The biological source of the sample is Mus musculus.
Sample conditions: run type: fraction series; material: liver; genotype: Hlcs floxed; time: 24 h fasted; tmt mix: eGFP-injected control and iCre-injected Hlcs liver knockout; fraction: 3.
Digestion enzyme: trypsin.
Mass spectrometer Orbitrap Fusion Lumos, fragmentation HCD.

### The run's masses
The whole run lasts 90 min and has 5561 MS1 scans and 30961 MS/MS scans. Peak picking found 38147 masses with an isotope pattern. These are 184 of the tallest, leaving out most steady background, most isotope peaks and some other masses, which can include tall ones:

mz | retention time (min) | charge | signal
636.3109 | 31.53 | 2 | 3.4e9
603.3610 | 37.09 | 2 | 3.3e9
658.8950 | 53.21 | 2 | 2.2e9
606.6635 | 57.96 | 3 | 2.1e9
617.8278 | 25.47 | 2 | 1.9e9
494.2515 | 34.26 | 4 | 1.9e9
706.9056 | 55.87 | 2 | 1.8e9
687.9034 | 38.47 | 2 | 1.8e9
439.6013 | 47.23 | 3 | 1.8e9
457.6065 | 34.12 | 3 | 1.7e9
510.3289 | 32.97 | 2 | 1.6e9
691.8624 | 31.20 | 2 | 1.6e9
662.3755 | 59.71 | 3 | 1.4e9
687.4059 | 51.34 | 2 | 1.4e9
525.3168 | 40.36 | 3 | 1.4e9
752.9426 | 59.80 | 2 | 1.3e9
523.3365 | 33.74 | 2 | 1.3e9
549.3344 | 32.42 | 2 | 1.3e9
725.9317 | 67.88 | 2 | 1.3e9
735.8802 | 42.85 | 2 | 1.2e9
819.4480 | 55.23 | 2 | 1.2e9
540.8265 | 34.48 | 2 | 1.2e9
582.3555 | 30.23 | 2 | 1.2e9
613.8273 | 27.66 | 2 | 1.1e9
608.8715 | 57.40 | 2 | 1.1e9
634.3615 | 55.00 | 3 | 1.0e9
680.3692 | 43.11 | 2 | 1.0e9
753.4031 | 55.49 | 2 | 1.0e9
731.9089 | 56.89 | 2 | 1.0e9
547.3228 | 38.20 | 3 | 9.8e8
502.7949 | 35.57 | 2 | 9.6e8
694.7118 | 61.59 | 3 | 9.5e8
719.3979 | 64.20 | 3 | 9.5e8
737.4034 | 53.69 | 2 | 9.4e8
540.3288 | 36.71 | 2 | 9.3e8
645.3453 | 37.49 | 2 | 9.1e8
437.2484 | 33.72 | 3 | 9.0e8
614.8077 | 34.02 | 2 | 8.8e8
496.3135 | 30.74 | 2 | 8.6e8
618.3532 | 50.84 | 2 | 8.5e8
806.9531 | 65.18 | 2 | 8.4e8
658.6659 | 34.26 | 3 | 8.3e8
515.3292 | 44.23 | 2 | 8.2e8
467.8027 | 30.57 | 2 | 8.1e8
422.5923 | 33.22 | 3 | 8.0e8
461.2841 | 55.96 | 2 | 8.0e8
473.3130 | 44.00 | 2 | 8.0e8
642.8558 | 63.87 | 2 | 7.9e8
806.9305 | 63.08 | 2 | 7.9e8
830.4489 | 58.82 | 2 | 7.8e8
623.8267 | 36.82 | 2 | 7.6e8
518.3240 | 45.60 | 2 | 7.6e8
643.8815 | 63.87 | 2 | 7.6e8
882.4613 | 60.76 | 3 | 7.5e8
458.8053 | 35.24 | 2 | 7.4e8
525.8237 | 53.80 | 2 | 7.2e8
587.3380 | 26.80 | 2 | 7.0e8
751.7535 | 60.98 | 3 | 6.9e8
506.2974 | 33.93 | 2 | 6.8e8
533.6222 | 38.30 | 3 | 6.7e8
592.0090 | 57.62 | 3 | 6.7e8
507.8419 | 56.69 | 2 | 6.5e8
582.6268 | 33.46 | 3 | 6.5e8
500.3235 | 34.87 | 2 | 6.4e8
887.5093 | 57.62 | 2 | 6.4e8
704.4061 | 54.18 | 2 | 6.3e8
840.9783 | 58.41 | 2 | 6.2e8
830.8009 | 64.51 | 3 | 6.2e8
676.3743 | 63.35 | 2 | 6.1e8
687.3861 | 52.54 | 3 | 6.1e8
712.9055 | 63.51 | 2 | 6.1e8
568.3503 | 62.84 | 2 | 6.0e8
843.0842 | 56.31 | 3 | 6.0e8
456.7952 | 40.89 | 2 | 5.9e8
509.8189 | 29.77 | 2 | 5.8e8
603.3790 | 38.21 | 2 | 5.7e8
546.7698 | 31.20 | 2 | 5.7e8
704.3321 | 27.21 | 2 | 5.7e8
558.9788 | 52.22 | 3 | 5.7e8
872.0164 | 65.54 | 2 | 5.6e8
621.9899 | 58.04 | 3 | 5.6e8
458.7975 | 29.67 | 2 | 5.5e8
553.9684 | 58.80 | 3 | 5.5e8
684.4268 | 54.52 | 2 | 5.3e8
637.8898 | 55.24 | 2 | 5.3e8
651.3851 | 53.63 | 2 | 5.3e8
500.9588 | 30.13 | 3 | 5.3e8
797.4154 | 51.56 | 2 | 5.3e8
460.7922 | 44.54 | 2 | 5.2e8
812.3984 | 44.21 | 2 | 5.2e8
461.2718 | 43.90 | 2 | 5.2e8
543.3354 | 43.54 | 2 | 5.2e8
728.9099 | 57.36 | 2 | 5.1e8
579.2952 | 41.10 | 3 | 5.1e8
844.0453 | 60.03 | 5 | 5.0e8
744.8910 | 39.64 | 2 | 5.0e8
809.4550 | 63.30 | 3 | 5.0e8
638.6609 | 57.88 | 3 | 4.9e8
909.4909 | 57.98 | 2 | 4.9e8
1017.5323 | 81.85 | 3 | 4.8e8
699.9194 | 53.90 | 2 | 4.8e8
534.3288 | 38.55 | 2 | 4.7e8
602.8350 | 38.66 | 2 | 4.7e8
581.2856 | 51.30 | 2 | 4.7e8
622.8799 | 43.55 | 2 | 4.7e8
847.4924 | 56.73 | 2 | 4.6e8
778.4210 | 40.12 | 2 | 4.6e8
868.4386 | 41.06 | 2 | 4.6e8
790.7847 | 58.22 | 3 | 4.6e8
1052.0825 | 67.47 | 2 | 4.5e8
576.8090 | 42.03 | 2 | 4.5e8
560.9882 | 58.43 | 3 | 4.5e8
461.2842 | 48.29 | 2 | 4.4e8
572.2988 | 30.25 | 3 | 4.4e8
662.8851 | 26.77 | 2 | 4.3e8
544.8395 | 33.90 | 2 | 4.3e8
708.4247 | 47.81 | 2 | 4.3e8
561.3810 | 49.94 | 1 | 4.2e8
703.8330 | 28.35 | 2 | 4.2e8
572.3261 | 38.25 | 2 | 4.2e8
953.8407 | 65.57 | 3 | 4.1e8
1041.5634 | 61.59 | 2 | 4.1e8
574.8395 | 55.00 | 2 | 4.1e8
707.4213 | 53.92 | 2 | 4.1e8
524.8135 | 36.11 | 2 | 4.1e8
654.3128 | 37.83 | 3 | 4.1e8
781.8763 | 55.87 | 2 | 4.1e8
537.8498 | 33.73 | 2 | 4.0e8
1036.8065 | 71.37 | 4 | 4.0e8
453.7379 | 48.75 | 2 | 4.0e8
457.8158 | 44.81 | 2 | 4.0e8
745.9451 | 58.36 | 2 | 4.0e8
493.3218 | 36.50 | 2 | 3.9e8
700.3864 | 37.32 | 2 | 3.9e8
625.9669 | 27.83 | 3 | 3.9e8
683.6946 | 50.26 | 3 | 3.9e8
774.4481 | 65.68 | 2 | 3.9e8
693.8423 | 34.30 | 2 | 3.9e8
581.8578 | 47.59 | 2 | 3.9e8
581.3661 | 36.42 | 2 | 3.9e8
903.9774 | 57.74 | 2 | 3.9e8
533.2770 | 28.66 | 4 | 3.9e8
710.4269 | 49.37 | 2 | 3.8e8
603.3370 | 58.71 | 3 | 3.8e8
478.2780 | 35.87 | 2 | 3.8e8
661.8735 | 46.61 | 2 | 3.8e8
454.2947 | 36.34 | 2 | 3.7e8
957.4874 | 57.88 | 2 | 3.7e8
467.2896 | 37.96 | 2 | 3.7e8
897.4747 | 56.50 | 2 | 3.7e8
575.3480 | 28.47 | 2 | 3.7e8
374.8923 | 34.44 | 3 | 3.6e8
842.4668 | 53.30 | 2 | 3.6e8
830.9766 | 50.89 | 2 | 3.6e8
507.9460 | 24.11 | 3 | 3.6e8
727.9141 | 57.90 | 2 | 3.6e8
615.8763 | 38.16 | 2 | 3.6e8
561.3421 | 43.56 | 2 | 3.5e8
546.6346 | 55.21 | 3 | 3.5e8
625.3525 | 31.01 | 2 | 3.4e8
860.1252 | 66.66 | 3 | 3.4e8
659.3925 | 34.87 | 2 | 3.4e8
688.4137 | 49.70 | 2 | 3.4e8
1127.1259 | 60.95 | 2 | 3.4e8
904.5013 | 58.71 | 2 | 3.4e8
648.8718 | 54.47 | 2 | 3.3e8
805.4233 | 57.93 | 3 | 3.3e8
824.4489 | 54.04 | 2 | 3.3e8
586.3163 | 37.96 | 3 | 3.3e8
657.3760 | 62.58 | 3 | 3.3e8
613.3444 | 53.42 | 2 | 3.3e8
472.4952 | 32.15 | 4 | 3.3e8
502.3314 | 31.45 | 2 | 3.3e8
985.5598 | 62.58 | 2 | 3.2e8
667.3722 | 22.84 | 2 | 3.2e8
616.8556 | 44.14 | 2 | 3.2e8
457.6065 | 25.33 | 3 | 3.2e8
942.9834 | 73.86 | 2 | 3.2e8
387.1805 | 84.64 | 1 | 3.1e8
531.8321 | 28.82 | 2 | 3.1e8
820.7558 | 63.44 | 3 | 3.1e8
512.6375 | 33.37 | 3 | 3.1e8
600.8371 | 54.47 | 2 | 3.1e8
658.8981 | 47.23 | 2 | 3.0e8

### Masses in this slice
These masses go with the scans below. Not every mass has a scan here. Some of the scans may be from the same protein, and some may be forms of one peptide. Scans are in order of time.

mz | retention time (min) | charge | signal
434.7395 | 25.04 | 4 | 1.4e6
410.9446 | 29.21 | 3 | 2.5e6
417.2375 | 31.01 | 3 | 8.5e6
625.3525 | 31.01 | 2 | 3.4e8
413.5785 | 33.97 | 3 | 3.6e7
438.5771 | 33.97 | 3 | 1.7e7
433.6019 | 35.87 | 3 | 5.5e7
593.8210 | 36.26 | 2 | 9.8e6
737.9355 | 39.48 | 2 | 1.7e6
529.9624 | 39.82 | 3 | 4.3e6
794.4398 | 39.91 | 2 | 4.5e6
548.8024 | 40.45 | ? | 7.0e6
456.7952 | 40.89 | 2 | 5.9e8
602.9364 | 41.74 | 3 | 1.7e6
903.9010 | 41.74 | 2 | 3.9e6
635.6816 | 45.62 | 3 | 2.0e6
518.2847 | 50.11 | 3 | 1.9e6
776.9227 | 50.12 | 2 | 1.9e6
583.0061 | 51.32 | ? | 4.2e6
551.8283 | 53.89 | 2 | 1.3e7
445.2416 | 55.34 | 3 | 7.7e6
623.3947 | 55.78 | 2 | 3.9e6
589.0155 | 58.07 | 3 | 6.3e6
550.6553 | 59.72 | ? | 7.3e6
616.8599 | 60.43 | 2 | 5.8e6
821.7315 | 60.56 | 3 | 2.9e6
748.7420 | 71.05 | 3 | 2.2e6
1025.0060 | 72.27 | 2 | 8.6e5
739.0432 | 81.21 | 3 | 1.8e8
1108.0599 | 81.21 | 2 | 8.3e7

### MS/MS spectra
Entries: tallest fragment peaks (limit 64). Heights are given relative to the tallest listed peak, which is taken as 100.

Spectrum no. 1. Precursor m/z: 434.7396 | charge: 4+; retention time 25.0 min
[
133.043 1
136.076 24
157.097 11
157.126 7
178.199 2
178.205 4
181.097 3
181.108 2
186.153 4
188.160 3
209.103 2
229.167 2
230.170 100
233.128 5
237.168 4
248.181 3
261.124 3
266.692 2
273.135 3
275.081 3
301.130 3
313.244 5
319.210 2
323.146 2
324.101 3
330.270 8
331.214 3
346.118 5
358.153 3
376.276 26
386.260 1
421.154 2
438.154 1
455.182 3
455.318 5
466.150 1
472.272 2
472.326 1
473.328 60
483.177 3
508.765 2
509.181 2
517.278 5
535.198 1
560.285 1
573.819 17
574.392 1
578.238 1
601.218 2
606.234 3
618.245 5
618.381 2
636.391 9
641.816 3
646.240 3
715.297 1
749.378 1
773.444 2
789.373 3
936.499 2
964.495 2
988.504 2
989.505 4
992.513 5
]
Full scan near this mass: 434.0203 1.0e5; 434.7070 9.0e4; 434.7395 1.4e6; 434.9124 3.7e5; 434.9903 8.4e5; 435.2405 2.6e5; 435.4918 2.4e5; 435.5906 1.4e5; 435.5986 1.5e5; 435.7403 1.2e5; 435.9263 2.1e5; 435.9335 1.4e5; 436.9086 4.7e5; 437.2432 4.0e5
Peak labels:
| m/z | ion |
|---|---|
| 376.28 | y1 |
| 473.33 | y2 |
| 237.17 | y2++ |
| 636.39 | y3 |
| 773.44 | y4 |
| 455.32 | b2 |
| 618.38 | b3 |
| 330.27 | a1 |
| 323.15 | int. NAH |
| 346.12 | int. C[Carbamidomethyl]NA |
| 421.15 | int. PYC[Carbamidomethyl] |
| 483.18 | int. C[Carbamidomethyl]NAH |
| 509.18 | int. YC[Carbamidomethyl]NA |
| 535.20 | int. PYC[Carbamidomethyl]N |
| 606.23 | int. PYC[Carbamidomethyl]NA |
| 133.04 | imm(C(cam)) |
| 136.08 | imm(Y) |
| 230.17 | cleaved tag |
Suggested sequence: K[TMT6plex]PYC[Carbamidomethyl]NAHYPK[TMT6plex]
Confidence: fair, 80%
From: LIM and SH3 domain protein 1 (Lasp1, Q61792) (or a close relative), if the peptide is right

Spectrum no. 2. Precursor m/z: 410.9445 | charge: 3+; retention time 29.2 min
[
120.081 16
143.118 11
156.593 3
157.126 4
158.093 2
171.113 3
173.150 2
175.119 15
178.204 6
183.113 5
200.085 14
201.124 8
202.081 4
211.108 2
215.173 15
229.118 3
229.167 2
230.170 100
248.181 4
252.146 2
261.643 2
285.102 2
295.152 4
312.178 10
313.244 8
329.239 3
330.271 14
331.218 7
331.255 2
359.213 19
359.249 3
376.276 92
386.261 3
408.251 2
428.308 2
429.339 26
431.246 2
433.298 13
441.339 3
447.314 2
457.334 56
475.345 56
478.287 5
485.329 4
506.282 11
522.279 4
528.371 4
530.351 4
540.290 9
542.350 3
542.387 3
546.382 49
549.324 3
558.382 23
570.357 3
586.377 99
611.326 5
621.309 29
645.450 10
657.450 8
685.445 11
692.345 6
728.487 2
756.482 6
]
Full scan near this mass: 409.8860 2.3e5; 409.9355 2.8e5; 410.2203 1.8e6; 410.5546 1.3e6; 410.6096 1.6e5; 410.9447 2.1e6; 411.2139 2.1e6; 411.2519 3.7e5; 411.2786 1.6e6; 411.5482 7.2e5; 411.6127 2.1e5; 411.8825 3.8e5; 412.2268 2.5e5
Peak labels:
| m/z | ion |
|---|---|
| 376.28 | y1 |
| 475.35 | y2 |
| 546.38 | y3 |
| 645.45 | y4 |
| 457.33 | b2 |
| 586.38 | b3 |
| 685.45 | b4 |
| 756.48 | b5 |
| 359.25 | y1-NH3 |
| 528.37 | y3-H2O |
| 330.27 | a1 |
| 429.34 | a2 |
| 558.38 | a3 |
| 657.45 | a4 |
| 728.49 | a5 |
| 143.12 | int. VA-CO |
| 171.11 | int. VA |
| 201.12 | int. VE-CO |
| 211.11 | int. VE-H2O |
| 229.12 | int. VE |
| 230.17 | cleaved tag |
Suggested sequence: K[TMT6plex]VEVAVK[TMT6plex]
Confidence: fair, 75%
From: Acetoacetyl-CoA synthetase (Aacs, Q9D2R0), if the peptide is right

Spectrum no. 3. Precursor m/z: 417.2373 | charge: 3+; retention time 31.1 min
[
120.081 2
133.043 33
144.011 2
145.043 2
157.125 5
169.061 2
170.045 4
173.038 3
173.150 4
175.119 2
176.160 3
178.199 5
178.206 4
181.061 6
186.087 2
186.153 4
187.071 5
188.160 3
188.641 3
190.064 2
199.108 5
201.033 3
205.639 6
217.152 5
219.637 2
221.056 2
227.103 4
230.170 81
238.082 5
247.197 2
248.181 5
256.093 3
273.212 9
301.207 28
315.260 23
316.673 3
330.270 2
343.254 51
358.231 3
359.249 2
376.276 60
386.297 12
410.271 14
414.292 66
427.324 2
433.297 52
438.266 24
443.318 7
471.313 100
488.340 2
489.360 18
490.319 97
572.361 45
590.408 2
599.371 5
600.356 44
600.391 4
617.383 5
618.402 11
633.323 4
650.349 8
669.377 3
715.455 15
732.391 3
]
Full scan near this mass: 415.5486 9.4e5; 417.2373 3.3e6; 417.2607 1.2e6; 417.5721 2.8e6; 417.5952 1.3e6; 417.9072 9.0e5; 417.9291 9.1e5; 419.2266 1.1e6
Peak labels:
| m/z | ion |
|---|---|
| 376.28 | y1 |
| 188.64 | y1++ |
| 433.30 | y2 |
| 217.15 | y2++ |
| 490.32 | y3 |
| 650.35 | y4 |
| 343.25 | b1 |
| 414.29 | b2 |
| 471.31 | b3 |
| 600.36 | b4 |
| 359.25 | y1-NH3 |
| 633.32 | y4-NH3 |
| 315.26 | a1 |
| 386.30 | a2 |
| 443.32 | a3 |
| 572.36 | a4 |
| 169.06 | int. GE-H2O |
| 187.07 | int. GE |
| 133.04 | imm(C(cam)) |
| 230.17 | cleaved tag |
Suggested sequence: [TMT6plex]-LAGEC[Carbamidomethyl]GGK[TMT6plex]
Confidence: firm, 99%
From: Delta-1-pyrroline-5-carboxylate dehydrogenase, mitochondrial (Aldh4a1, Q8CHT0)

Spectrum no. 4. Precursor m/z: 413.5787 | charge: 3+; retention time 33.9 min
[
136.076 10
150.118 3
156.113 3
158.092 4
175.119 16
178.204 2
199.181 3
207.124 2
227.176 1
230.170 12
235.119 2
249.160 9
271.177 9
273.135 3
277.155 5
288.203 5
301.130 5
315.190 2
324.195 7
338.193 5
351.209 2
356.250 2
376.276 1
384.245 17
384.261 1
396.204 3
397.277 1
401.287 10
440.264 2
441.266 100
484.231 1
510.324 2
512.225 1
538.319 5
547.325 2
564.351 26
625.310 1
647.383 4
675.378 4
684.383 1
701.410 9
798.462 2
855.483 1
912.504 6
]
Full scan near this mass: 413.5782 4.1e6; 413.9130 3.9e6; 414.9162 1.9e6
Peak labels:
| m/z | ion |
|---|---|
| 175.12 | y1 |
| 288.20 | y2 |
| 401.29 | y3 |
| 564.35 | y4 |
| 701.41 | y5 |
| 351.21 | y5++ |
| 798.46 | y6 |
| 855.48 | y7 |
| 912.50 | y8 |
| 384.25 | b2 |
| 441.27 | b3 |
| 538.32 | b4 |
| 675.38 | b5 |
| 338.19 | b5++ |
| 158.09 | y1-NH3 |
| 271.18 | y2-NH3 |
| 384.26 | y3-NH3 |
| 547.33 | y4-NH3 |
| 684.38 | y5-NH3 |
| 356.25 | a2 |
| 510.32 | a4 |
| 647.38 | a5 |
| 199.18 | int. IL-CO |
| 207.12 | int. PH-CO |
| 227.18 | int. IL |
| 235.12 | int. PH |
| 249.16 | int. YI-CO |
| 273.14 | int. HY-CO |
| 277.16 | int. YI |
| 301.13 | int. HY |
| 136.08 | imm(Y) |
| 230.17 | cleaved tag |
Suggested sequence: [TMT6plex]-PGGPHYILR
Confidence: firm, 99%
From: Delta-1-pyrroline-5-carboxylate dehydrogenase, mitochondrial (Aldh4a1, Q8CHT0)

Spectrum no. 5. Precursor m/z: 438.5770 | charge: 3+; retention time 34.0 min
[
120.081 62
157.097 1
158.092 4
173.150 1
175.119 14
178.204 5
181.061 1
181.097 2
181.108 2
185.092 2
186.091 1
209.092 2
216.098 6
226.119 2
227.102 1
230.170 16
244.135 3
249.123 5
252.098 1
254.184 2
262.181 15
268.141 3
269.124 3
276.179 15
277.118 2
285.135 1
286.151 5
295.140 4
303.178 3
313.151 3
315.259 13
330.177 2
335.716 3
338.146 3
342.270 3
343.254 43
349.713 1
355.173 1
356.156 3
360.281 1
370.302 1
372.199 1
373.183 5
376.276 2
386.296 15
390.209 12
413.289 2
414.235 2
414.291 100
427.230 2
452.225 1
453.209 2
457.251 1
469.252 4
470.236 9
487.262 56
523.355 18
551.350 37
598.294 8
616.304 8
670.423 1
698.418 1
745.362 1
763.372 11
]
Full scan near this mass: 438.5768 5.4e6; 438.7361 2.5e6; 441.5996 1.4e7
Peak labels:
| m/z | ion |
|---|---|
| 175.12 | y1 |
| 303.18 | y2 |
| 390.21 | y3 |
| 487.26 | y4 |
| 244.14 | y4++ |
| 616.30 | y5 |
| 763.37 | y6 |
| 343.25 | b1 |
| 414.29 | b2 |
| 551.35 | b3 |
| 276.18 | b3++ |
| 698.42 | b4 |
| 349.71 | b4++ |
| 414.24 | b5++ |
| 158.09 | y1-NH3 |
| 286.15 | y2-NH3 |
| 372.20 | y3-H2O |
| 373.18 | y3-NH3 |
| 469.25 | y4-H2O |
| 470.24 | y4-NH3 |
| 598.29 | y5-H2O |
| 745.36 | y6-H2O |
| 315.26 | a1 |
| 386.30 | a2 |
| 523.36 | a3 |
| 670.42 | a4 |
| 157.10 | int. PS-CO |
| 185.09 | int. PS |
| 209.09 | int. EP-H2O |
| 216.10 | int. SQ |
| 227.10 | int. EP |
| 249.12 | int. FE-CO |
| 277.12 | int. FE |
| 285.14 | int. HF |
| 295.14 | int. PSQ-H2O |
| 313.15 | int. PSQ |
| 120.08 | imm(F) |
| 230.17 | cleaved tag |
Suggested sequence: [TMT6plex]-LAHFEPSQR
Confidence: firm, 99%
From: ATP-dependent RNA helicase A (Dhx9, O70133)

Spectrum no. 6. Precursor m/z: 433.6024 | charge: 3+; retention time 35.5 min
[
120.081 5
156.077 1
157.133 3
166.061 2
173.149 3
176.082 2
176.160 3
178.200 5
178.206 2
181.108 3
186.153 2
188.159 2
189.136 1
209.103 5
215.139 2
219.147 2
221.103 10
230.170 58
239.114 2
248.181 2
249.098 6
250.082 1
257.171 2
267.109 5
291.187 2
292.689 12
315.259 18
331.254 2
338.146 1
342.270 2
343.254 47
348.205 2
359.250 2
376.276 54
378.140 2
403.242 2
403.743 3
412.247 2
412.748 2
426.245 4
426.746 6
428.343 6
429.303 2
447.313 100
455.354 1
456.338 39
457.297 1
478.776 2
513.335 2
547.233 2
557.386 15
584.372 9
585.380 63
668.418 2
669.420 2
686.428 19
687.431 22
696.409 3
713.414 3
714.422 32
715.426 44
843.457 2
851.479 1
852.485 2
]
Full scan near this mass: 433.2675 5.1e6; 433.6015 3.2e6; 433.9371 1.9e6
Peak labels:
| m/z | ion |
|---|---|
| 376.28 | y1 |
| 447.31 | y2 |
| 584.37 | y3 |
| 292.69 | y3++ |
| 713.41 | y4 |
| 343.25 | b1 |
| 456.34 | b2 |
| 585.38 | b3 |
| 714.42 | b4 |
| 851.48 | b5 |
| 426.25 | b5++ |
| 359.25 | y1-NH3 |
| 429.30 | y2-H2O |
| 348.21 | y4-H2O++ |
| 696.41 | b4-H2O |
| 315.26 | a1 |
| 428.34 | a2 |
| 557.39 | a3 |
| 686.43 | a4 |
| 181.11 | int. HA-CO |
| 209.10 | int. HA |
| 239.11 | int. EH-CO |
| 249.10 | int. EH-H2O |
| 267.11 | int. EH |
| 338.15 | int. EHA |
| 230.17 | cleaved tag |
| 426.75 | b5++ iso1 |
| 687.43 | a4 iso1 |
| 715.43 | b4 iso1 |
| 852.49 | b5 iso1 |
Suggested sequence: [TMT6plex]-LLEEHAK[TMT6plex] selected as M+1
Confidence: good, 85%
From: B-cell receptor-associated protein 31 (Bcap31, Q61335)

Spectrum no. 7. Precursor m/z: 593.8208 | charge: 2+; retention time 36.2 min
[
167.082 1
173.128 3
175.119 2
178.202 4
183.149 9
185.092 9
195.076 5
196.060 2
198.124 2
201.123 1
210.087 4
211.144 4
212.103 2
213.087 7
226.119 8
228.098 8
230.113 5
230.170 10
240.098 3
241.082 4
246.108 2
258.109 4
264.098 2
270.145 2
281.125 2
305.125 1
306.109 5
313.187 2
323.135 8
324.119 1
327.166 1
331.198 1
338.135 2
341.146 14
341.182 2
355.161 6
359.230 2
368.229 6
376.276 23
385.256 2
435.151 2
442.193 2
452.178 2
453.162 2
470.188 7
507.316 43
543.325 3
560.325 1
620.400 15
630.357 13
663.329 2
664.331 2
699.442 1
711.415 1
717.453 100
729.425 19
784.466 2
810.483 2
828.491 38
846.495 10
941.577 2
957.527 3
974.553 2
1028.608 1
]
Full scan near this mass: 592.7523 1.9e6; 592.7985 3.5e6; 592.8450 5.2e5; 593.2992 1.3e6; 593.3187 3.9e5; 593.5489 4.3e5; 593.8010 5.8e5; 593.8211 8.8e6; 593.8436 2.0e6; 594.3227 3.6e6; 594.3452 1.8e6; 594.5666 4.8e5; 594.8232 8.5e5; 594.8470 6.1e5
Peak labels:
| m/z | ion |
|---|---|
| 376.28 | y1 |
| 507.32 | y2 |
| 620.40 | y3 |
| 717.45 | y4 |
| 359.23 | y4++ |
| 846.50 | y5 |
| 974.55 | y6 |
| 213.09 | b2 |
| 341.15 | b3 |
| 470.19 | b4 |
| 699.44 | y4-H2O |
| 828.49 | y5-H2O |
| 957.53 | y6-NH3 |
| 195.08 | b2-H2O |
| 323.14 | b3-H2O |
| 324.12 | b3-NH3 |
| 452.18 | b4-H2O |
| 453.16 | b4-NH3 |
| 185.09 | a2 |
| 442.19 | a4 |
| 183.15 | int. PI-CO |
| 198.12 | int. PQ-CO |
| 211.14 | int. PI |
| 226.12 | int. PQ |
| 230.11 | int. QE-CO |
| 240.10 | int. QE-H2O |
| 258.11 | int. QE |
| 355.16 | int. PQE |
| 230.17 | cleaved tag |
Suggested sequence: DPQEPIMK[TMT6plex]
Confidence: firm, 99%
From: Delta-1-pyrroline-5-carboxylate dehydrogenase, mitochondrial (Aldh4a1, Q8CHT0)

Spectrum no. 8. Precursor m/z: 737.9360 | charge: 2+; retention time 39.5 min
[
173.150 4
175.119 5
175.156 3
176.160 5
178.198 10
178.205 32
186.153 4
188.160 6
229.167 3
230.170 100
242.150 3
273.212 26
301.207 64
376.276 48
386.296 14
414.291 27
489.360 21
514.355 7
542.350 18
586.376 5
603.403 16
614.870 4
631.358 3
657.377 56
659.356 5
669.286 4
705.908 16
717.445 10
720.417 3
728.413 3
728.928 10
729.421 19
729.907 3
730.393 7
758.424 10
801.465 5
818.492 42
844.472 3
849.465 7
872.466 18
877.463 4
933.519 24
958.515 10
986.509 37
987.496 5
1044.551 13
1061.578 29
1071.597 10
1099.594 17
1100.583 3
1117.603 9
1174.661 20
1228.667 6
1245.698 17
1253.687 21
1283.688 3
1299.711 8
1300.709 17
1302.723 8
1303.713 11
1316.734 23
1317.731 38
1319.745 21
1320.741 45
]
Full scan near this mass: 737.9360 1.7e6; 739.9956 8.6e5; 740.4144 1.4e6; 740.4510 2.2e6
Peak labels:
| m/z | ion |
|---|---|
| 376.28 | y1 |
| 489.36 | y2 |
| 603.40 | y3 |
| 717.45 | y4 |
| 818.49 | y5 |
| 933.52 | y6 |
| 1061.58 | y7 |
| 1174.66 | y8 |
| 301.21 | b1 |
| 414.29 | b2 |
| 542.35 | b3 |
| 657.38 | b4 |
| 758.42 | b5 |
| 872.47 | b6 |
| 986.51 | b7 |
| 1099.59 | b8 |
| 586.38 | y3-NH3 |
| 801.47 | y5-NH3 |
| 1044.55 | y7-NH3 |
| 273.21 | a1 |
| 386.30 | a2 |
| 514.36 | a3 |
| 844.47 | a6 |
| 958.52 | a7 |
| 1071.60 | a8 |
| 728.93 | precursor-H2O++ |
| 729.42 | precursor-NH3++ |
| 242.15 | int. IQ |
| 230.17 | cleaved tag |
Suggested sequence: [TMT6plex]-AIQDTNNLK[TMT6plex]
Confidence: firm, 99%
From: Protein Njmu-R1 (Q9CYI0)

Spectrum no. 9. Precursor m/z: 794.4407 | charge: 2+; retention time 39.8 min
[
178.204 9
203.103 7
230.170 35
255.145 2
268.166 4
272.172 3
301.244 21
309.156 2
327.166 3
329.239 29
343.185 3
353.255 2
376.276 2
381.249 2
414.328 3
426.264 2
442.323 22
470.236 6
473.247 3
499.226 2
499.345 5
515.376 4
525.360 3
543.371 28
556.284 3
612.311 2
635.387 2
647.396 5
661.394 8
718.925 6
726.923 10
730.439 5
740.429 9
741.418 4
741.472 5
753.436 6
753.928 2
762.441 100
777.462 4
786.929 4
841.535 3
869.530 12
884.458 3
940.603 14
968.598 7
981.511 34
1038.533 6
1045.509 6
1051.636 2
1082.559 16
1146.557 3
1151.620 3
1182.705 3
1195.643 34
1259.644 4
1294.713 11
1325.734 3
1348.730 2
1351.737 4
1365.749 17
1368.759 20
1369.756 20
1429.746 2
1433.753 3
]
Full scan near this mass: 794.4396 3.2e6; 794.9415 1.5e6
Peak labels:
| m/z | ion |
|---|---|
| 203.10 | y2 |
| 473.25 | y4 |
| 1045.51 | y9 |
| 1146.56 | y10 |
| 1259.64 | y11 |
| 329.24 | b1 |
| 442.32 | b2 |
| 543.37 | b3 |
| 741.47 | b5 |
| 869.53 | b6 |
| 968.60 | b7 |
| 556.28 | y5-CH4SO |
| 884.46 | y8-CH4SO |
| 981.51 | y9-CH4SO |
| 1082.56 | y10-CH4SO |
| 1195.64 | y11-CH4SO |
| 525.36 | b3-H2O |
| 1051.64 | b8-CH4SO |
| 1368.76 | b10-NH3 |
| 301.24 | a1 |
| 414.33 | a2 |
| 515.38 | a3 |
| 841.54 | a6 |
| 940.60 | a7 |
| 762.44 | precursor-CH4SO++ |
| 309.16 | int. PTQ-H2O |
| 327.17 | int. PTQ |
| 230.17 | cleaved tag |
| 1369.76 | b10-NH3 iso1 |
Suggested sequence: [TMT6plex]-VLTPTQVM[Oxidation]NRPS
Confidence: firm, 99%
From: Phosphatidylethanolamine-binding protein 1 (Pebp1, P70296)

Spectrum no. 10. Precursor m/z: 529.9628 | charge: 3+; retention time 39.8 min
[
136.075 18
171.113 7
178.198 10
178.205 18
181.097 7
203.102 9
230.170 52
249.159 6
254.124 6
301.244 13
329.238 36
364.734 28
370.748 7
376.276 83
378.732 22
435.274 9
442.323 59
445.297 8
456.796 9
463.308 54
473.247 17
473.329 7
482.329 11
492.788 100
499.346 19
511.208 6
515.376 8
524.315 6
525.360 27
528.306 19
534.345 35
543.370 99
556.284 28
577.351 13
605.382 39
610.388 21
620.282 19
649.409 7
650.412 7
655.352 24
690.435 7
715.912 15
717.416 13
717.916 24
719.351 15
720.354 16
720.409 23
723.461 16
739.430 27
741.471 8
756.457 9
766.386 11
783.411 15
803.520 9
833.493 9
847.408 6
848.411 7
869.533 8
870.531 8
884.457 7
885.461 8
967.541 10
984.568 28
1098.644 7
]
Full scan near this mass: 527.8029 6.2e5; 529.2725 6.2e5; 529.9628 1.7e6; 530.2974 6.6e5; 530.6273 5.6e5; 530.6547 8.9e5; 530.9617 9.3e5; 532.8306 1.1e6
The same neutral mass as scan 9, at another charge and at about the same time. Shared peaks include that scan's b1, b2, b3, b5, b6, y2 and y4.
Peak labels:
| m/z | ion |
|---|---|
| 203.10 | y2 |
| 473.25 | y4 |
| 620.28 | y5 |
| 719.35 | y6 |
| 847.41 | y7 |
| 329.24 | b1 |
| 442.32 | b2 |
| 543.37 | b3 |
| 741.47 | b5 |
| 869.53 | b6 |
| 556.28 | y5-CH4SO |
| 655.35 | y6-CH4SO |
| 783.41 | y7-CH4SO |
| 884.46 | y8-CH4SO |
| 525.36 | b3-H2O |
| 723.46 | b5-H2O |
| 301.24 | a1 |
| 515.38 | a3 |
| 230.17 | cleaved tag |
| 870.53 | b6 iso1 |
| 885.46 | y8-CH4SO iso1 |
Suggested sequence: [TMT6plex]-VLTPTQVM[Oxidation]NRPS
Confidence: firm, 99%
From: Phosphatidylethanolamine-binding protein 1 (Pebp1, P70296)

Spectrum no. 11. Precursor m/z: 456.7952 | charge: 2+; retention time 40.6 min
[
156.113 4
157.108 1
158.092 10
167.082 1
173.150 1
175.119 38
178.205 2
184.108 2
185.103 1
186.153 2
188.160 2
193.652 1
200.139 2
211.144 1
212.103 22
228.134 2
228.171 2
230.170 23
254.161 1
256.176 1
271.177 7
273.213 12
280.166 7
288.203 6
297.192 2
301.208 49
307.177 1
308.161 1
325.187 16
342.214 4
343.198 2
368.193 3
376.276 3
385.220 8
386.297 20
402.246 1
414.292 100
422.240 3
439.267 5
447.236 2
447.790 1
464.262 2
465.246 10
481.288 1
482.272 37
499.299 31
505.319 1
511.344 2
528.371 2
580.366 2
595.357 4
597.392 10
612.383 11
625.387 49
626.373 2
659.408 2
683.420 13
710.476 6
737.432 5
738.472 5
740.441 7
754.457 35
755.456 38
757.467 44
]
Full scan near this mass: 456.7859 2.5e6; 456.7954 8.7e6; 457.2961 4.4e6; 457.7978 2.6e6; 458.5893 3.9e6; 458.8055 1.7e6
Peak labels:
| m/z | ion |
|---|---|
| 175.12 | y1 |
| 288.20 | y2 |
| 402.25 | y4 |
| 499.30 | y5 |
| 612.38 | y6 |
| 301.21 | b1 |
| 414.29 | b2 |
| 511.34 | b3 |
| 625.39 | b5 |
| 738.47 | b6 |
| 157.11 | y1-H2O |
| 158.09 | y1-NH3 |
| 271.18 | y2-NH3 |
| 385.22 | y4-NH3 |
| 482.27 | y5-NH3 |
| 595.36 | y6-NH3 |
| 273.21 | a1 |
| 386.30 | a2 |
| 597.39 | a5 |
| 710.48 | a6 |
| 447.79 | precursor-H2O++ |
| 211.14 | int. LP |
| 212.10 | int. PGG |
| 228.13 | int. GGL |
| 325.19 | int. LPGG |
| 230.17 | cleaved tag |
Suggested sequence: [TMT6plex]-ALPGGLR
Confidence: tentative, 50%

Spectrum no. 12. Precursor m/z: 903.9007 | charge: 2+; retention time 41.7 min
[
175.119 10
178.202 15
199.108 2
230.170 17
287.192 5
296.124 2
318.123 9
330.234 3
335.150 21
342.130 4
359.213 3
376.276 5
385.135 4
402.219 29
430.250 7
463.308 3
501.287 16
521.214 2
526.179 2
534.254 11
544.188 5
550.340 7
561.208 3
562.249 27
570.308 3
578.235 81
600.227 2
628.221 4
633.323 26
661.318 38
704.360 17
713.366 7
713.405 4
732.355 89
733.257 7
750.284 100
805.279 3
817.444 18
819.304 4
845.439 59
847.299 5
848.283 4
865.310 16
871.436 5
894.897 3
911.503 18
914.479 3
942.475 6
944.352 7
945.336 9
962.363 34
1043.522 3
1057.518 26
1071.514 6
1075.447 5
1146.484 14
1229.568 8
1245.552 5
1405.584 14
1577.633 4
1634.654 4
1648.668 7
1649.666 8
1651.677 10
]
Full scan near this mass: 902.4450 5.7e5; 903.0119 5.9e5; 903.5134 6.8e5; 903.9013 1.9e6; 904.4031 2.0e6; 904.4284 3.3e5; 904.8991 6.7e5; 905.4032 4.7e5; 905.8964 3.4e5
Peak labels:
| m/z | ion |
|---|---|
| 175.12 | y1 |
| 335.15 | y2 |
| 521.21 | y4 |
| 578.24 | y5 |
| 750.28 | y7 |
| 865.31 | y8 |
| 962.36 | y9 |
| 1075.45 | y10 |
| 1146.48 | y11 |
| 1245.55 | y12 |
| 1405.58 | y13 |
| 287.19 | b1 |
| 402.22 | b2 |
| 562.25 | b3 |
| 661.32 | b4 |
| 732.36 | b5 |
| 845.44 | b6 |
| 1057.52 | b8 |
| 1229.57 | b10 |
| 318.12 | y2-NH3 |
| 561.21 | y5-NH3 |
| 733.26 | y7-NH3 |
| 847.30 | y8-H2O |
| 848.28 | y8-NH3 |
| 944.35 | y9-H2O |
| 945.34 | y9-NH3 |
| 534.25 | a3 |
| 633.32 | a4 |
| 704.36 | a5 |
| 817.44 | a6 |
| 894.90 | precursor-H2O++ |
| 385.14 | int. PN[Deamidated]GD |
| 230.17 | cleaved tag |
Suggested sequence: [TMT6plex]-GDC[Carbamidomethyl]VALPN[Deamidated]GDGGEC[Carbamidomethyl]R
Confidence: firm, 99%
From: HMW kininogen-II (Kng2, Q6S9I3)

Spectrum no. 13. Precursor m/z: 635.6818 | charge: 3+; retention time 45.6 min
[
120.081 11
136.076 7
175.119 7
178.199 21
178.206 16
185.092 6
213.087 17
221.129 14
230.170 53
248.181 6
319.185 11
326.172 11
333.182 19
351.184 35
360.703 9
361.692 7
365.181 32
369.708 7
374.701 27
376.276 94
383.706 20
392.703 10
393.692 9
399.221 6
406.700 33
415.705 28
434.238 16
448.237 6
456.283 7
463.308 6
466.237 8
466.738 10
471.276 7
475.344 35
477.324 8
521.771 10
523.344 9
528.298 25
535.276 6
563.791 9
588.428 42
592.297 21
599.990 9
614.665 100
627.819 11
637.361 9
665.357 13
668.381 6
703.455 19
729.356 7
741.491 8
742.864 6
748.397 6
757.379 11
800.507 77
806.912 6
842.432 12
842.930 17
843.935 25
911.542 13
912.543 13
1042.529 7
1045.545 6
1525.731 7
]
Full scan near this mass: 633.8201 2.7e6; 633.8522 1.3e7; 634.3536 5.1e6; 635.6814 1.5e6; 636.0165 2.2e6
Peak labels:
| m/z | ion |
|---|---|
| 376.28 | y1 |
| 475.34 | y2 |
| 588.43 | y3 |
| 703.46 | y4 |
| 800.51 | y5 |
| 535.28 | b3 |
| 592.30 | b4 |
| 729.36 | b5 |
| 365.18 | b5++ |
| 415.71 | b6++ |
| 911.54 | y6-NH3 |
| 471.28 | b3-CH4SO |
| 528.30 | b4-CH4SO |
| 665.36 | b5-CH4SO |
| 406.70 | b6-H2O++ |
| 326.17 | int. PDL |
| 120.08 | imm(F) |
| 230.17 | cleaved tag |
| 912.54 | y6-NH3 iso1 |
Suggested sequence: [TMT6plex]-M[Oxidation]ASGHTFQPDLVK[TMT6plex]
Confidence: firm, 99%
From: Acetoacetyl-CoA synthetase (Aacs, Q9D2R0)

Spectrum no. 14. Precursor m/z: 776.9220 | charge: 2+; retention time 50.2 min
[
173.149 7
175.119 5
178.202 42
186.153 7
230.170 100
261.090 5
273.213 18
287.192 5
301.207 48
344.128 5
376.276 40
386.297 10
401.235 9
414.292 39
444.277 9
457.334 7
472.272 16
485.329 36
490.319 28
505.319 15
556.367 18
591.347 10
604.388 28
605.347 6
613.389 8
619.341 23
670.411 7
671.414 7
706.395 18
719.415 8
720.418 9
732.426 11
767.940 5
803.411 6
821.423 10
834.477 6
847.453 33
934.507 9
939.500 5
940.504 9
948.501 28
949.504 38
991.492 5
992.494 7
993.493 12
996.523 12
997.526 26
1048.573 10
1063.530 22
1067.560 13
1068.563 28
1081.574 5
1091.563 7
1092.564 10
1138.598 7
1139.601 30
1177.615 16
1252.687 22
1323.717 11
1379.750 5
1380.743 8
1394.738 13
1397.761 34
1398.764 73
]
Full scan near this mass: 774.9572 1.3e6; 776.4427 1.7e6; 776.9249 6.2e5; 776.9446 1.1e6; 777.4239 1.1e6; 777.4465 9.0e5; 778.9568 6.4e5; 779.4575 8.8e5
Peak labels:
| m/z | ion |
|---|---|
| 376.28 | y1 |
| 490.32 | y2 |
| 605.35 | y3 |
| 706.40 | y4 |
| 821.42 | y5 |
| 934.51 | y6 |
| 1081.57 | y7 |
| 287.19 | b1 |
| 401.24 | b2 |
| 472.27 | b3 |
| 619.34 | b4 |
| 732.43 | b5 |
| 847.45 | b6 |
| 948.50 | b7 |
| 1063.53 | b8 |
| 803.41 | y5-H2O |
| 444.28 | a3 |
| 591.35 | a4 |
| 230.17 | cleaved tag |
Suggested sequence: [TMT6plex]-GNAFLDTDNK[TMT6plex]
Confidence: firm, 99%
From: HMW kininogen-II (Kng2, Q6S9I3)
Another precursor seems to contribute: [TMT6plex]-ALAAGGYDVEK[TMT6plex], charge 2, m/z 776.44; its peaks: b2 414.29, b3 485.33, y2 505.32, b4 556.37, y3 604.39, b5 613.39, b6 670.41, y4 719.42, y6 939.50, y7 996.52, y8 1067.56, y9 1138.60

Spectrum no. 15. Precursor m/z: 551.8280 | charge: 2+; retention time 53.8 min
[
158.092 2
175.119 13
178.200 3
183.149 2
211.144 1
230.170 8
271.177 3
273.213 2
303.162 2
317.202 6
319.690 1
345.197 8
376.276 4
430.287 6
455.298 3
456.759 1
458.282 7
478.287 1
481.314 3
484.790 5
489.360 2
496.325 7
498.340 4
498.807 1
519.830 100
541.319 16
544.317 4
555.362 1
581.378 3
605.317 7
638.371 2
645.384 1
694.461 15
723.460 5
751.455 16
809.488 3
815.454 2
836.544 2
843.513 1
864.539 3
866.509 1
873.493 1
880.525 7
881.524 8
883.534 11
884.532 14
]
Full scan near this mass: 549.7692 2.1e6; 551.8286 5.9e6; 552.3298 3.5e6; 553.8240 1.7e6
Peak labels:
| m/z | ion |
|---|---|
| 175.12 | y1 |
| 498.34 | y4 |
| 345.20 | b1 |
| 458.28 | b2 |
| 605.32 | b3 |
| 815.45 | b5 |
| 158.09 | y1-NH3 |
| 271.18 | y2-NH3 |
| 481.31 | y4-NH3 |
| 581.38 | y5-CH4SO |
| 694.46 | y6-CH4SO |
| 541.32 | b3-CH4SO |
| 638.37 | b4-CH4SO |
| 751.46 | b5-CH4SO |
| 864.54 | b6-CH4SO |
| 317.20 | a1 |
| 430.29 | a2 |
| 519.83 | precursor-CH4SO++ |
| 230.17 | cleaved tag |
Suggested sequence: [TMT6plex]-DLM[Oxidation]PLLR
Confidence: firm, 99%
From: Steryl-sulfatase (Sts, P50427)

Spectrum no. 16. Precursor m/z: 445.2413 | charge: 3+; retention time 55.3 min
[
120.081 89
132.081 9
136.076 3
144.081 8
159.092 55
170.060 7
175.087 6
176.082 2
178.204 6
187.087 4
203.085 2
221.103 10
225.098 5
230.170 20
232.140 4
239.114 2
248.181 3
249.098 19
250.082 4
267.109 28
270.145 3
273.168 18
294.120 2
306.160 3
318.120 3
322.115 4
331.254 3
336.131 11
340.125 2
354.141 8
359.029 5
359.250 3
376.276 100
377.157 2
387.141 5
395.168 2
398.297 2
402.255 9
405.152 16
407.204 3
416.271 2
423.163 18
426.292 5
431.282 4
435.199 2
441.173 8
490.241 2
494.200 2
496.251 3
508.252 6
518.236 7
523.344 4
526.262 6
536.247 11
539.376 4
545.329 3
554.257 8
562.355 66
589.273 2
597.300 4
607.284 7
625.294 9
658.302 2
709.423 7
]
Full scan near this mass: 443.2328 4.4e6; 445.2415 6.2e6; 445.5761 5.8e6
Peak labels:
| m/z | ion |
|---|---|
| 376.28 | y1 |
| 562.36 | y2 |
| 709.42 | y3 |
| 267.11 | b2 |
| 354.14 | b3 |
| 441.17 | b4 |
| 554.26 | b5 |
| 625.29 | b6 |
| 359.25 | y1-NH3 |
| 545.33 | y2-NH3 |
| 273.17 | y2-NH3++ |
| 249.10 | b2-H2O |
| 336.13 | b3-H2O |
| 423.16 | b4-H2O |
| 536.25 | b5-H2O |
| 607.28 | b6-H2O |
| 239.11 | a2 |
| 526.26 | a5 |
| 597.30 | a6 |
| 225.10 | int. HS |
| 120.08 | imm(F) |
| 159.09 | imm(W) |
| 230.17 | cleaved tag |
Suggested sequence: EHSSLAFWK[TMT6plex]
Confidence: firm, 99%
From: Beta-2-glycoprotein 1 (Apoh, Q01339)

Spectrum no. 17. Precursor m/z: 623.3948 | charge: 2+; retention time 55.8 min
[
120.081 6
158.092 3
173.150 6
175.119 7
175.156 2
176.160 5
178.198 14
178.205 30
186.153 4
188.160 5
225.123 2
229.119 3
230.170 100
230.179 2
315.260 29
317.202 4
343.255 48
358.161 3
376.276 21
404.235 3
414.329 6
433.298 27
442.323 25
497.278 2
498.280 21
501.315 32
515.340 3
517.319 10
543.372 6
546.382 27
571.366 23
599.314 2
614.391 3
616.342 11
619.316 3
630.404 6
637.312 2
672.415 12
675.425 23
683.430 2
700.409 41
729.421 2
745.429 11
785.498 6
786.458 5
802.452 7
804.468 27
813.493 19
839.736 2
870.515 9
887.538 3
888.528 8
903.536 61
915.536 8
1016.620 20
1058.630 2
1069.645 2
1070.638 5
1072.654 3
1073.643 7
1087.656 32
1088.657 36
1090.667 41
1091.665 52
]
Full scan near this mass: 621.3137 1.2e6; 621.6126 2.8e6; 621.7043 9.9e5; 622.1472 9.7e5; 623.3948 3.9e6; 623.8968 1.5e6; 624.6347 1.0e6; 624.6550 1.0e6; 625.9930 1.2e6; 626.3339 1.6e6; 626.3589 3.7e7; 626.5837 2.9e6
Peak labels:
| m/z | ion |
|---|---|
| 376.28 | y1 |
| 433.30 | y2 |
| 546.38 | y3 |
| 675.43 | y4 |
| 804.47 | y5 |
| 903.54 | y6 |
| 343.26 | b1 |
| 442.32 | b2 |
| 571.37 | b3 |
| 700.41 | b4 |
| 813.49 | b5 |
| 870.52 | b6 |
| 786.46 | y5-H2O |
| 315.26 | a1 |
| 414.33 | a2 |
| 543.37 | a3 |
| 672.42 | a4 |
| 785.50 | a5 |
| 614.39 | precursor-H2O++ |
| 229.12 | int. VE |
| 358.16 | int. VEE |
| 230.17 | cleaved tag |
Suggested sequence: [TMT6plex]-IVEELGK[TMT6plex]
Confidence: firm, 99%
From: Deubiquitinase DESI2 (Desi2, Q9D291)

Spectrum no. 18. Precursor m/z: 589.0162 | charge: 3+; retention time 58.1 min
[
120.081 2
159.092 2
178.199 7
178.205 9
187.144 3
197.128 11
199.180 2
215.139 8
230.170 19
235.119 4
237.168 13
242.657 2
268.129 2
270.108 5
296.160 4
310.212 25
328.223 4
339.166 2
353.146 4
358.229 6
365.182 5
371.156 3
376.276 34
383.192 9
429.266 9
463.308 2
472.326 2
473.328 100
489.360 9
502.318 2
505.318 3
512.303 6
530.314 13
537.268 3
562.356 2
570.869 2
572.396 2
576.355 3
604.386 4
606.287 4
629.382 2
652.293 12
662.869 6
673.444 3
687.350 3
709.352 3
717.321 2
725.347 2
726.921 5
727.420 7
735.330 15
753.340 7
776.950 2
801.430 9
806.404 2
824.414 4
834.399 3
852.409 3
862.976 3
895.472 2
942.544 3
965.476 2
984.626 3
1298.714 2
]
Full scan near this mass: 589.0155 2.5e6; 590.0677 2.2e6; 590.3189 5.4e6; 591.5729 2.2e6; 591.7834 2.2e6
Peak labels:
| m/z | ion |
|---|---|
| 376.28 | y1 |
| 473.33 | y2 |
| 237.17 | y2++ |
| 572.40 | y3 |
| 673.44 | y4 |
| 942.54 | y7 |
| 662.87 | y11++ |
| 215.14 | b2 |
| 328.22 | b3 |
| 197.13 | b2-H2O |
| 310.21 | b3-H2O |
| 187.14 | a2 |
| 270.11 | int. PGD |
| 296.16 | int. PPT |
| 371.16 | int. PGDT |
| 383.19 | int. PPTS |
| 537.27 | int. PPTSPG |
| 230.17 | cleaved tag |
Suggested sequence: LTLLPPTSPGDTVPK[TMT6plex]
Confidence: firm, 99%
From: Mannosyl-oligosaccharide glucosidase (Mogs, Q80UM7)

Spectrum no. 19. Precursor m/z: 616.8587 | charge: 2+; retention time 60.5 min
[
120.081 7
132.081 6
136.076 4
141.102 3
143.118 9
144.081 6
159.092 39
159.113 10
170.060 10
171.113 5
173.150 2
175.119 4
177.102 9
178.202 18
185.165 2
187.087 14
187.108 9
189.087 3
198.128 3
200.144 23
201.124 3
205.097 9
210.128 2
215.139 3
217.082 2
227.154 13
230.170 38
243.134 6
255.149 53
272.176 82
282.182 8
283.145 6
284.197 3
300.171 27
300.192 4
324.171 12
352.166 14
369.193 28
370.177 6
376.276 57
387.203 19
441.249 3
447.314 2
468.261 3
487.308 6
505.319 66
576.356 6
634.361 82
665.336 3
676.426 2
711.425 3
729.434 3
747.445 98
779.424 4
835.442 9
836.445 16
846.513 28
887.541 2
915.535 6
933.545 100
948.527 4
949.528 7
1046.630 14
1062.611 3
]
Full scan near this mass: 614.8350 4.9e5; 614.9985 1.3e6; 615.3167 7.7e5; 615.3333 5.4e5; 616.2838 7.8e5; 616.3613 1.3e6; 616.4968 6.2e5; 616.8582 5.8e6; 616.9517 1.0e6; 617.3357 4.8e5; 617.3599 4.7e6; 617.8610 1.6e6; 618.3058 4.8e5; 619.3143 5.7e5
Peak labels:
| m/z | ion |
|---|---|
| 376.28 | y1 |
| 505.32 | y2 |
| 634.36 | y3 |
| 747.45 | y4 |
| 846.51 | y5 |
| 933.55 | y6 |
| 1046.63 | y7 |
| 300.17 | b2 |
| 387.20 | b3 |
| 487.31 | y2-H2O |
| 729.43 | y4-H2O |
| 915.54 | y6-H2O |
| 369.19 | b3-H2O |
| 468.26 | b4-H2O |
| 272.18 | a2 |
| 159.11 | int. SV-CO |
| 187.11 | int. SV |
| 201.12 | int. LS |
| 215.14 | int. LE-CO |
| 243.13 | int. LE |
| 282.18 | int. LSV-H2O |
| 300.19 | int. LSV |
| 159.09 | imm(W) |
| 230.17 | cleaved tag |
Suggested sequence: WLSVLEEK[TMT6plex]
Confidence: firm, 99%
From: Acetoacetyl-CoA synthetase (Aacs, Q9D2R0)

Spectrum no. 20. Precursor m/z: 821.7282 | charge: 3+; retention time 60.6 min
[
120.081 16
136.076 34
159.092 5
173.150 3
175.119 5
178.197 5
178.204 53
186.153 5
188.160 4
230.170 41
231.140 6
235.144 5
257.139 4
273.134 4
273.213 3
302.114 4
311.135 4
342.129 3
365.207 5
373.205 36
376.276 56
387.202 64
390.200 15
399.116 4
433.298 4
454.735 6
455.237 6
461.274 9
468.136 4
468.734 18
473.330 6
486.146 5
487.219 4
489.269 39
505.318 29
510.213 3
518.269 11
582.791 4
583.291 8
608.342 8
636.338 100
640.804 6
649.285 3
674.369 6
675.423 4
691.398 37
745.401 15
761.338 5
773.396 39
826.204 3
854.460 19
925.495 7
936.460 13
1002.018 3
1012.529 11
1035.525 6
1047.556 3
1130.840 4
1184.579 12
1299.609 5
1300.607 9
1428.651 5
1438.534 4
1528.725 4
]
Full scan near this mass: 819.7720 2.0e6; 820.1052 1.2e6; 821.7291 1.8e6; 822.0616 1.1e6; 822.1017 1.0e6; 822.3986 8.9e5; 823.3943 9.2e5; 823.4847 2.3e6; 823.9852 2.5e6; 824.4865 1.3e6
Peak labels:
| m/z | ion |
|---|---|
| 376.28 | y1 |
| 505.32 | y2 |
| 691.40 | y3 |
| 854.46 | y4 |
| 925.50 | y5 |
| 1012.53 | y6 |
| 1184.58 | y8 |
| 1299.61 | y9 |
| 1428.65 | y10 |
| 390.20 | b1 |
| 489.27 | b2 |
| 636.34 | b3 |
| 773.40 | b4 |
| 387.20 | b4++ |
| 936.46 | b5 |
| 468.73 | b5++ |
| 1035.53 | b6 |
| 518.27 | b6++ |
| 582.79 | b7++ |
| 674.37 | y3-NH3 |
| 454.74 | y5-NH3++ |
| 461.27 | a2 |
| 608.34 | a3 |
| 745.40 | a4 |
| 120.08 | imm(F) |
| 136.08 | imm(Y) |
| 159.09 | imm(W) |
| 230.17 | cleaved tag |
| 455.24 | y5-NH3++ iso1 |
Suggested sequence: [TMT6plex]-C[Carbamidomethyl]VFHYVEN[Deamidated]GDSAYWEK[TMT6plex]
Confidence: firm, 99%
From: Complement factor H (Cfh, P06909)

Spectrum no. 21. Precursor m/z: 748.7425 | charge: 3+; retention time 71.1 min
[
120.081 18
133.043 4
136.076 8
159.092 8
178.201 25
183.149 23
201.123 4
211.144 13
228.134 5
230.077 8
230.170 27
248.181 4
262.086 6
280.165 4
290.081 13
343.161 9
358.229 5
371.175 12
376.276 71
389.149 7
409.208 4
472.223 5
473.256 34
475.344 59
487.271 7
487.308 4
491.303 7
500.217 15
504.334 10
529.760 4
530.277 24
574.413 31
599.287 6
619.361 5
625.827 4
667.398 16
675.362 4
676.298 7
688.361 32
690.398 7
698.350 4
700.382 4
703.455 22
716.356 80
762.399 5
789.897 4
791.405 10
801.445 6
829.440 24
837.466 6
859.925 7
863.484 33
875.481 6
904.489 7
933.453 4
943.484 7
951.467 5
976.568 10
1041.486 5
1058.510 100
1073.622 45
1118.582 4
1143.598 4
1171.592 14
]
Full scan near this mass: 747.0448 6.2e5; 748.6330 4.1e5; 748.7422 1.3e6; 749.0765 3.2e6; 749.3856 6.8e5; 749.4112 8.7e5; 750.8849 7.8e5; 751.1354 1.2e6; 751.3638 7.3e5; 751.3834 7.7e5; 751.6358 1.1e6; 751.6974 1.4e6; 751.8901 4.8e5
Peak labels:
| m/z | ion |
|---|---|
| 376.28 | y1 |
| 475.34 | y2 |
| 574.41 | y3 |
| 703.46 | y4 |
| 863.48 | y5 |
| 976.57 | y6 |
| 1073.62 | y7 |
| 358.23 | b2 |
| 473.26 | b3 |
| 530.28 | b4 |
| 716.36 | b5 |
| 829.44 | b6 |
| 943.48 | b7 |
| 1058.51 | b8 |
| 1171.59 | b9 |
| 698.35 | b5-H2O |
| 1041.49 | b8-NH3 |
| 688.36 | a5 |
| 801.45 | a6 |
| 1143.60 | a9 |
| 183.15 | int. IP-CO |
| 211.14 | int. IP |
| 228.13 | int. IN |
| 230.08 | int. ND |
| 262.09 | int. C[Carbamidomethyl]E-CO |
| 290.08 | int. C[Carbamidomethyl]E |
| 343.16 | int. IND |
| 371.18 | int. PLC[Carbamidomethyl] |
| 389.15 | int. C[Carbamidomethyl]EV |
| 472.22 | int. DGWI |
| 500.22 | int. PLC[Carbamidomethyl]E |
| 599.29 | int. PLC[Carbamidomethyl]EV |
| 133.04 | imm(C(cam)) |
| 159.09 | imm(W) |
| 230.17 | cleaved tag |
Suggested sequence: [TMT6plex]-GADGWINDIPLC[Carbamidomethyl]EVVK[TMT6plex]
Confidence: firm, 99%
From: Complement factor H (Cfh, P06909)

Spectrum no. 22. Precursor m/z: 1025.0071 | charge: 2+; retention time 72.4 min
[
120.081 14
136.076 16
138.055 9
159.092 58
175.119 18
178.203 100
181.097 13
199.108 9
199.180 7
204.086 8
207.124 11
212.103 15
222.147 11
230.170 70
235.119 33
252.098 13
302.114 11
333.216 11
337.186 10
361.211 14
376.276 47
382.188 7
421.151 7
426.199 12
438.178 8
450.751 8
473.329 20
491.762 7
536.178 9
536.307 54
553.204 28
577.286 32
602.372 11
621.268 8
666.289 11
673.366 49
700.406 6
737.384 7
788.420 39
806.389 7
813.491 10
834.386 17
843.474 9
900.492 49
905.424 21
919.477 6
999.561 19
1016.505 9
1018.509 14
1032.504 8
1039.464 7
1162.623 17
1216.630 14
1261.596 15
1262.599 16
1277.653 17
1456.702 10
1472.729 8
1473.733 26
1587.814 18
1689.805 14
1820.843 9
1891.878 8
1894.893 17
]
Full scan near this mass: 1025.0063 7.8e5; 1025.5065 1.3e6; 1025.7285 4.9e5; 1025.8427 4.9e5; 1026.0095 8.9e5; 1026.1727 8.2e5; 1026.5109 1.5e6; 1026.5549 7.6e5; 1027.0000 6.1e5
Peak labels:
| m/z | ion |
|---|---|
| 175.12 | y1 |
| 788.42 | y5 |
| 1472.73 | y11 |
| 361.21 | b1 |
| 577.29 | b3 |
| 834.39 | b5 |
| 905.42 | b6 |
| 1018.51 | b7 |
| 1261.60 | b9 |
| 333.22 | a1 |
| 806.39 | a5 |
| 159.09 | imm(W) |
| 230.17 | cleaved tag |
| 1262.60 | b9 iso1 |
Suggested sequence: [TMT6plex]-MTDQEAIQDLWQWR
Confidence: firm, 99%
From: Nucleophosmin (Npm1, Q61937)

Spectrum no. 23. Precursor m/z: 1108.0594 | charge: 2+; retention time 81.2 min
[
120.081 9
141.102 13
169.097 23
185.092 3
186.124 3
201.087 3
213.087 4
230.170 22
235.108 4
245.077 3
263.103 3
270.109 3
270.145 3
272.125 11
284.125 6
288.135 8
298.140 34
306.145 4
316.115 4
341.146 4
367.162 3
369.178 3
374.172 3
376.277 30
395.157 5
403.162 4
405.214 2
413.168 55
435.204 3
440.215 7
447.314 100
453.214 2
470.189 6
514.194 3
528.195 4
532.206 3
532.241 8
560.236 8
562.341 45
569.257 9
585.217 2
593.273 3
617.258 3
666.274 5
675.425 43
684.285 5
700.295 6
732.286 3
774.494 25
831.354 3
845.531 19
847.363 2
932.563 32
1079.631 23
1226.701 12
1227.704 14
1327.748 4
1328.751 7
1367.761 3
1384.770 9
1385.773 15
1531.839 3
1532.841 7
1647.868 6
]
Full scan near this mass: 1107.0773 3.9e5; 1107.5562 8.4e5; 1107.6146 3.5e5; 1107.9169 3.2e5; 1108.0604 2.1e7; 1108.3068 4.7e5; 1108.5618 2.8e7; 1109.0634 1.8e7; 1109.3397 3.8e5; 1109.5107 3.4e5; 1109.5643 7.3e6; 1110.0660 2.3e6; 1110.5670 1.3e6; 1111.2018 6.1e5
Peak labels:
| m/z | ion |
|---|---|
| 376.28 | y1 |
| 447.31 | y2 |
| 562.34 | y3 |
| 675.43 | y4 |
| 774.49 | y5 |
| 845.53 | y6 |
| 932.56 | y7 |
| 1079.63 | y8 |
| 1226.70 | y9 |
| 1327.75 | y10 |
| 1384.77 | y11 |
| 1531.84 | y12 |
| 272.13 | b3 |
| 369.18 | b4 |
| 440.22 | b5 |
| 569.26 | b6 |
| 684.29 | b7 |
| 831.35 | b8 |
| 666.27 | b7-H2O |
| 141.10 | int. PA-CO |
| 169.10 | int. PA |
| 185.09 | int. DP-CO |
| 201.09 | int. AE |
| 213.09 | int. DP |
| 235.11 | int. FS |
| 245.08 | int. ED |
| 263.10 | int. DF |
| 270.11 | int. GDP |
| 284.13 | int. DPA |
| 288.14 | int. FGT-H2O |
| 298.14 | int. PAE |
| 306.15 | int. FGT |
| 316.12 | int. AED |
| 341.15 | int. GDPA |
| 405.21 | int. FSAV |
| 413.17 | int. DPAE |
| 453.21 | int. FGTF |
| 560.24 | int. PAEDF |
| 617.26 | int. PAEDFG |
| 120.08 | imm(F) |
| 230.17 | cleaved tag |
| 1227.70 | y9 iso1 |
| 1328.75 | y10 iso1 |
| 1385.77 | y11 iso1 |
Suggested sequence: VGDPAEDFGTFFSAVIDAK[TMT6plex]
Confidence: firm, 99%
From: Delta-1-pyrroline-5-carboxylate dehydrogenase, mitochondrial (Aldh4a1, Q8CHT0)

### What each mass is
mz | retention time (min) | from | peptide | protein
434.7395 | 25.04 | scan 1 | K[TMT6plex]PYC[Carbamidomethyl]NAHYPK[TMT6plex] (uncertain) | Lasp1 (or a close relative), if the peptide is right
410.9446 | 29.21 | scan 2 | K[TMT6plex]VEVAVK[TMT6plex] (uncertain) | Aacs, if the peptide is right
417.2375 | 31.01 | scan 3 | [TMT6plex]-LAGEC[Carbamidomethyl]GGK[TMT6plex] | Aldh4a1
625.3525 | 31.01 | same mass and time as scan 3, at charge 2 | [TMT6plex]-LAGEC[Carbamidomethyl]GGK[TMT6plex] | Aldh4a1
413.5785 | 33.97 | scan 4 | [TMT6plex]-PGGPHYILR | Aldh4a1
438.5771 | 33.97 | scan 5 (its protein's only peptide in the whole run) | [TMT6plex]-LAHFEPSQR | Dhx9 (rests on one peptide)
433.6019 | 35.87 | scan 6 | [TMT6plex]-LLEEHAK[TMT6plex] selected as M+1 | Bcap31
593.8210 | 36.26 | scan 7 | DPQEPIMK[TMT6plex] | Aldh4a1
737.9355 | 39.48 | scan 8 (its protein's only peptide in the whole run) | [TMT6plex]-AIQDTNNLK[TMT6plex] | Protein Njmu-R1 (Q9CYI0) (rests on one peptide)
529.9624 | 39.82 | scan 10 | [TMT6plex]-VLTPTQVM[Oxidation]NRPS | Pebp1
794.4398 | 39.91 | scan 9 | [TMT6plex]-VLTPTQVM[Oxidation]NRPS | Pebp1
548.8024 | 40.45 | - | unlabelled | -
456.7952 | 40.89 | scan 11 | [TMT6plex]-ALPGGLR (uncertain) | -
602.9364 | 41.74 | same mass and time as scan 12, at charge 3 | [TMT6plex]-GDC[Carbamidomethyl]VALPN[Deamidated]GDGGEC[Carbamidomethyl]R | Kng2
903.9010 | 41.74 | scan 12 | [TMT6plex]-GDC[Carbamidomethyl]VALPN[Deamidated]GDGGEC[Carbamidomethyl]R | Kng2
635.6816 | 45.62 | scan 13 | [TMT6plex]-M[Oxidation]ASGHTFQPDLVK[TMT6plex] | Aacs
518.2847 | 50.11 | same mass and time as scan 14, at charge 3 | [TMT6plex]-GNAFLDTDNK[TMT6plex] | Kng2
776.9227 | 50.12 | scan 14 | [TMT6plex]-GNAFLDTDNK[TMT6plex] | Kng2
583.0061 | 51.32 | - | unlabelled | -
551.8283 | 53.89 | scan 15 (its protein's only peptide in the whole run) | [TMT6plex]-DLM[Oxidation]PLLR | Sts (rests on one peptide)
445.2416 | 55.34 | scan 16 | EHSSLAFWK[TMT6plex] | Apoh
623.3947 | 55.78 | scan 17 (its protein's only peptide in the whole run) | [TMT6plex]-IVEELGK[TMT6plex] | Desi2 (rests on one peptide)
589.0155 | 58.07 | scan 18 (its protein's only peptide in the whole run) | LTLLPPTSPGDTVPK[TMT6plex] | Mogs (rests on one peptide)
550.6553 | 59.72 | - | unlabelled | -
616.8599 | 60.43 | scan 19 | WLSVLEEK[TMT6plex] | Aacs
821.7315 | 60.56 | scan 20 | [TMT6plex]-C[Carbamidomethyl]VFHYVEN[Deamidated]GDSAYWEK[TMT6plex] | Cfh
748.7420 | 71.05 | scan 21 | [TMT6plex]-GADGWINDIPLC[Carbamidomethyl]EVVK[TMT6plex] | Cfh
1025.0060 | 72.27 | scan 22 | [TMT6plex]-MTDQEAIQDLWQWR | Npm1
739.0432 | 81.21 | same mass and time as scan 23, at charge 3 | VGDPAEDFGTFFSAVIDAK[TMT6plex] | Aldh4a1
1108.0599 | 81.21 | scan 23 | VGDPAEDFGTFFSAVIDAK[TMT6plex] | Aldh4a1

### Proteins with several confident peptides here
- Scans 3, 4, 7 and 23: 4 peptides of Delta-1-pyrroline-5-carboxylate dehydrogenase, mitochondrial (Aldh4a1, Q8CHT0). These scans cover residues 310-317, 376-394, 437-444 and 531-539 of its 562 residues.
- Scans 12 and 14: 2 peptides of HMW kininogen-II (Kng2, Q6S9I3). These scans cover residues 215-239 of its 644 residues.
- Scans 13 and 19: 2 peptides of Acetoacetyl-CoA synthetase (Aacs, Q9D2R0). These scans cover residues 384-391 and 589-601 of its 672 residues. Scan 2 may belong here too.
- Scans 20 and 21: 2 peptides of Complement factor H (Cfh, P06909). These scans cover residues 130-145 and 389-404 of its 1234 residues.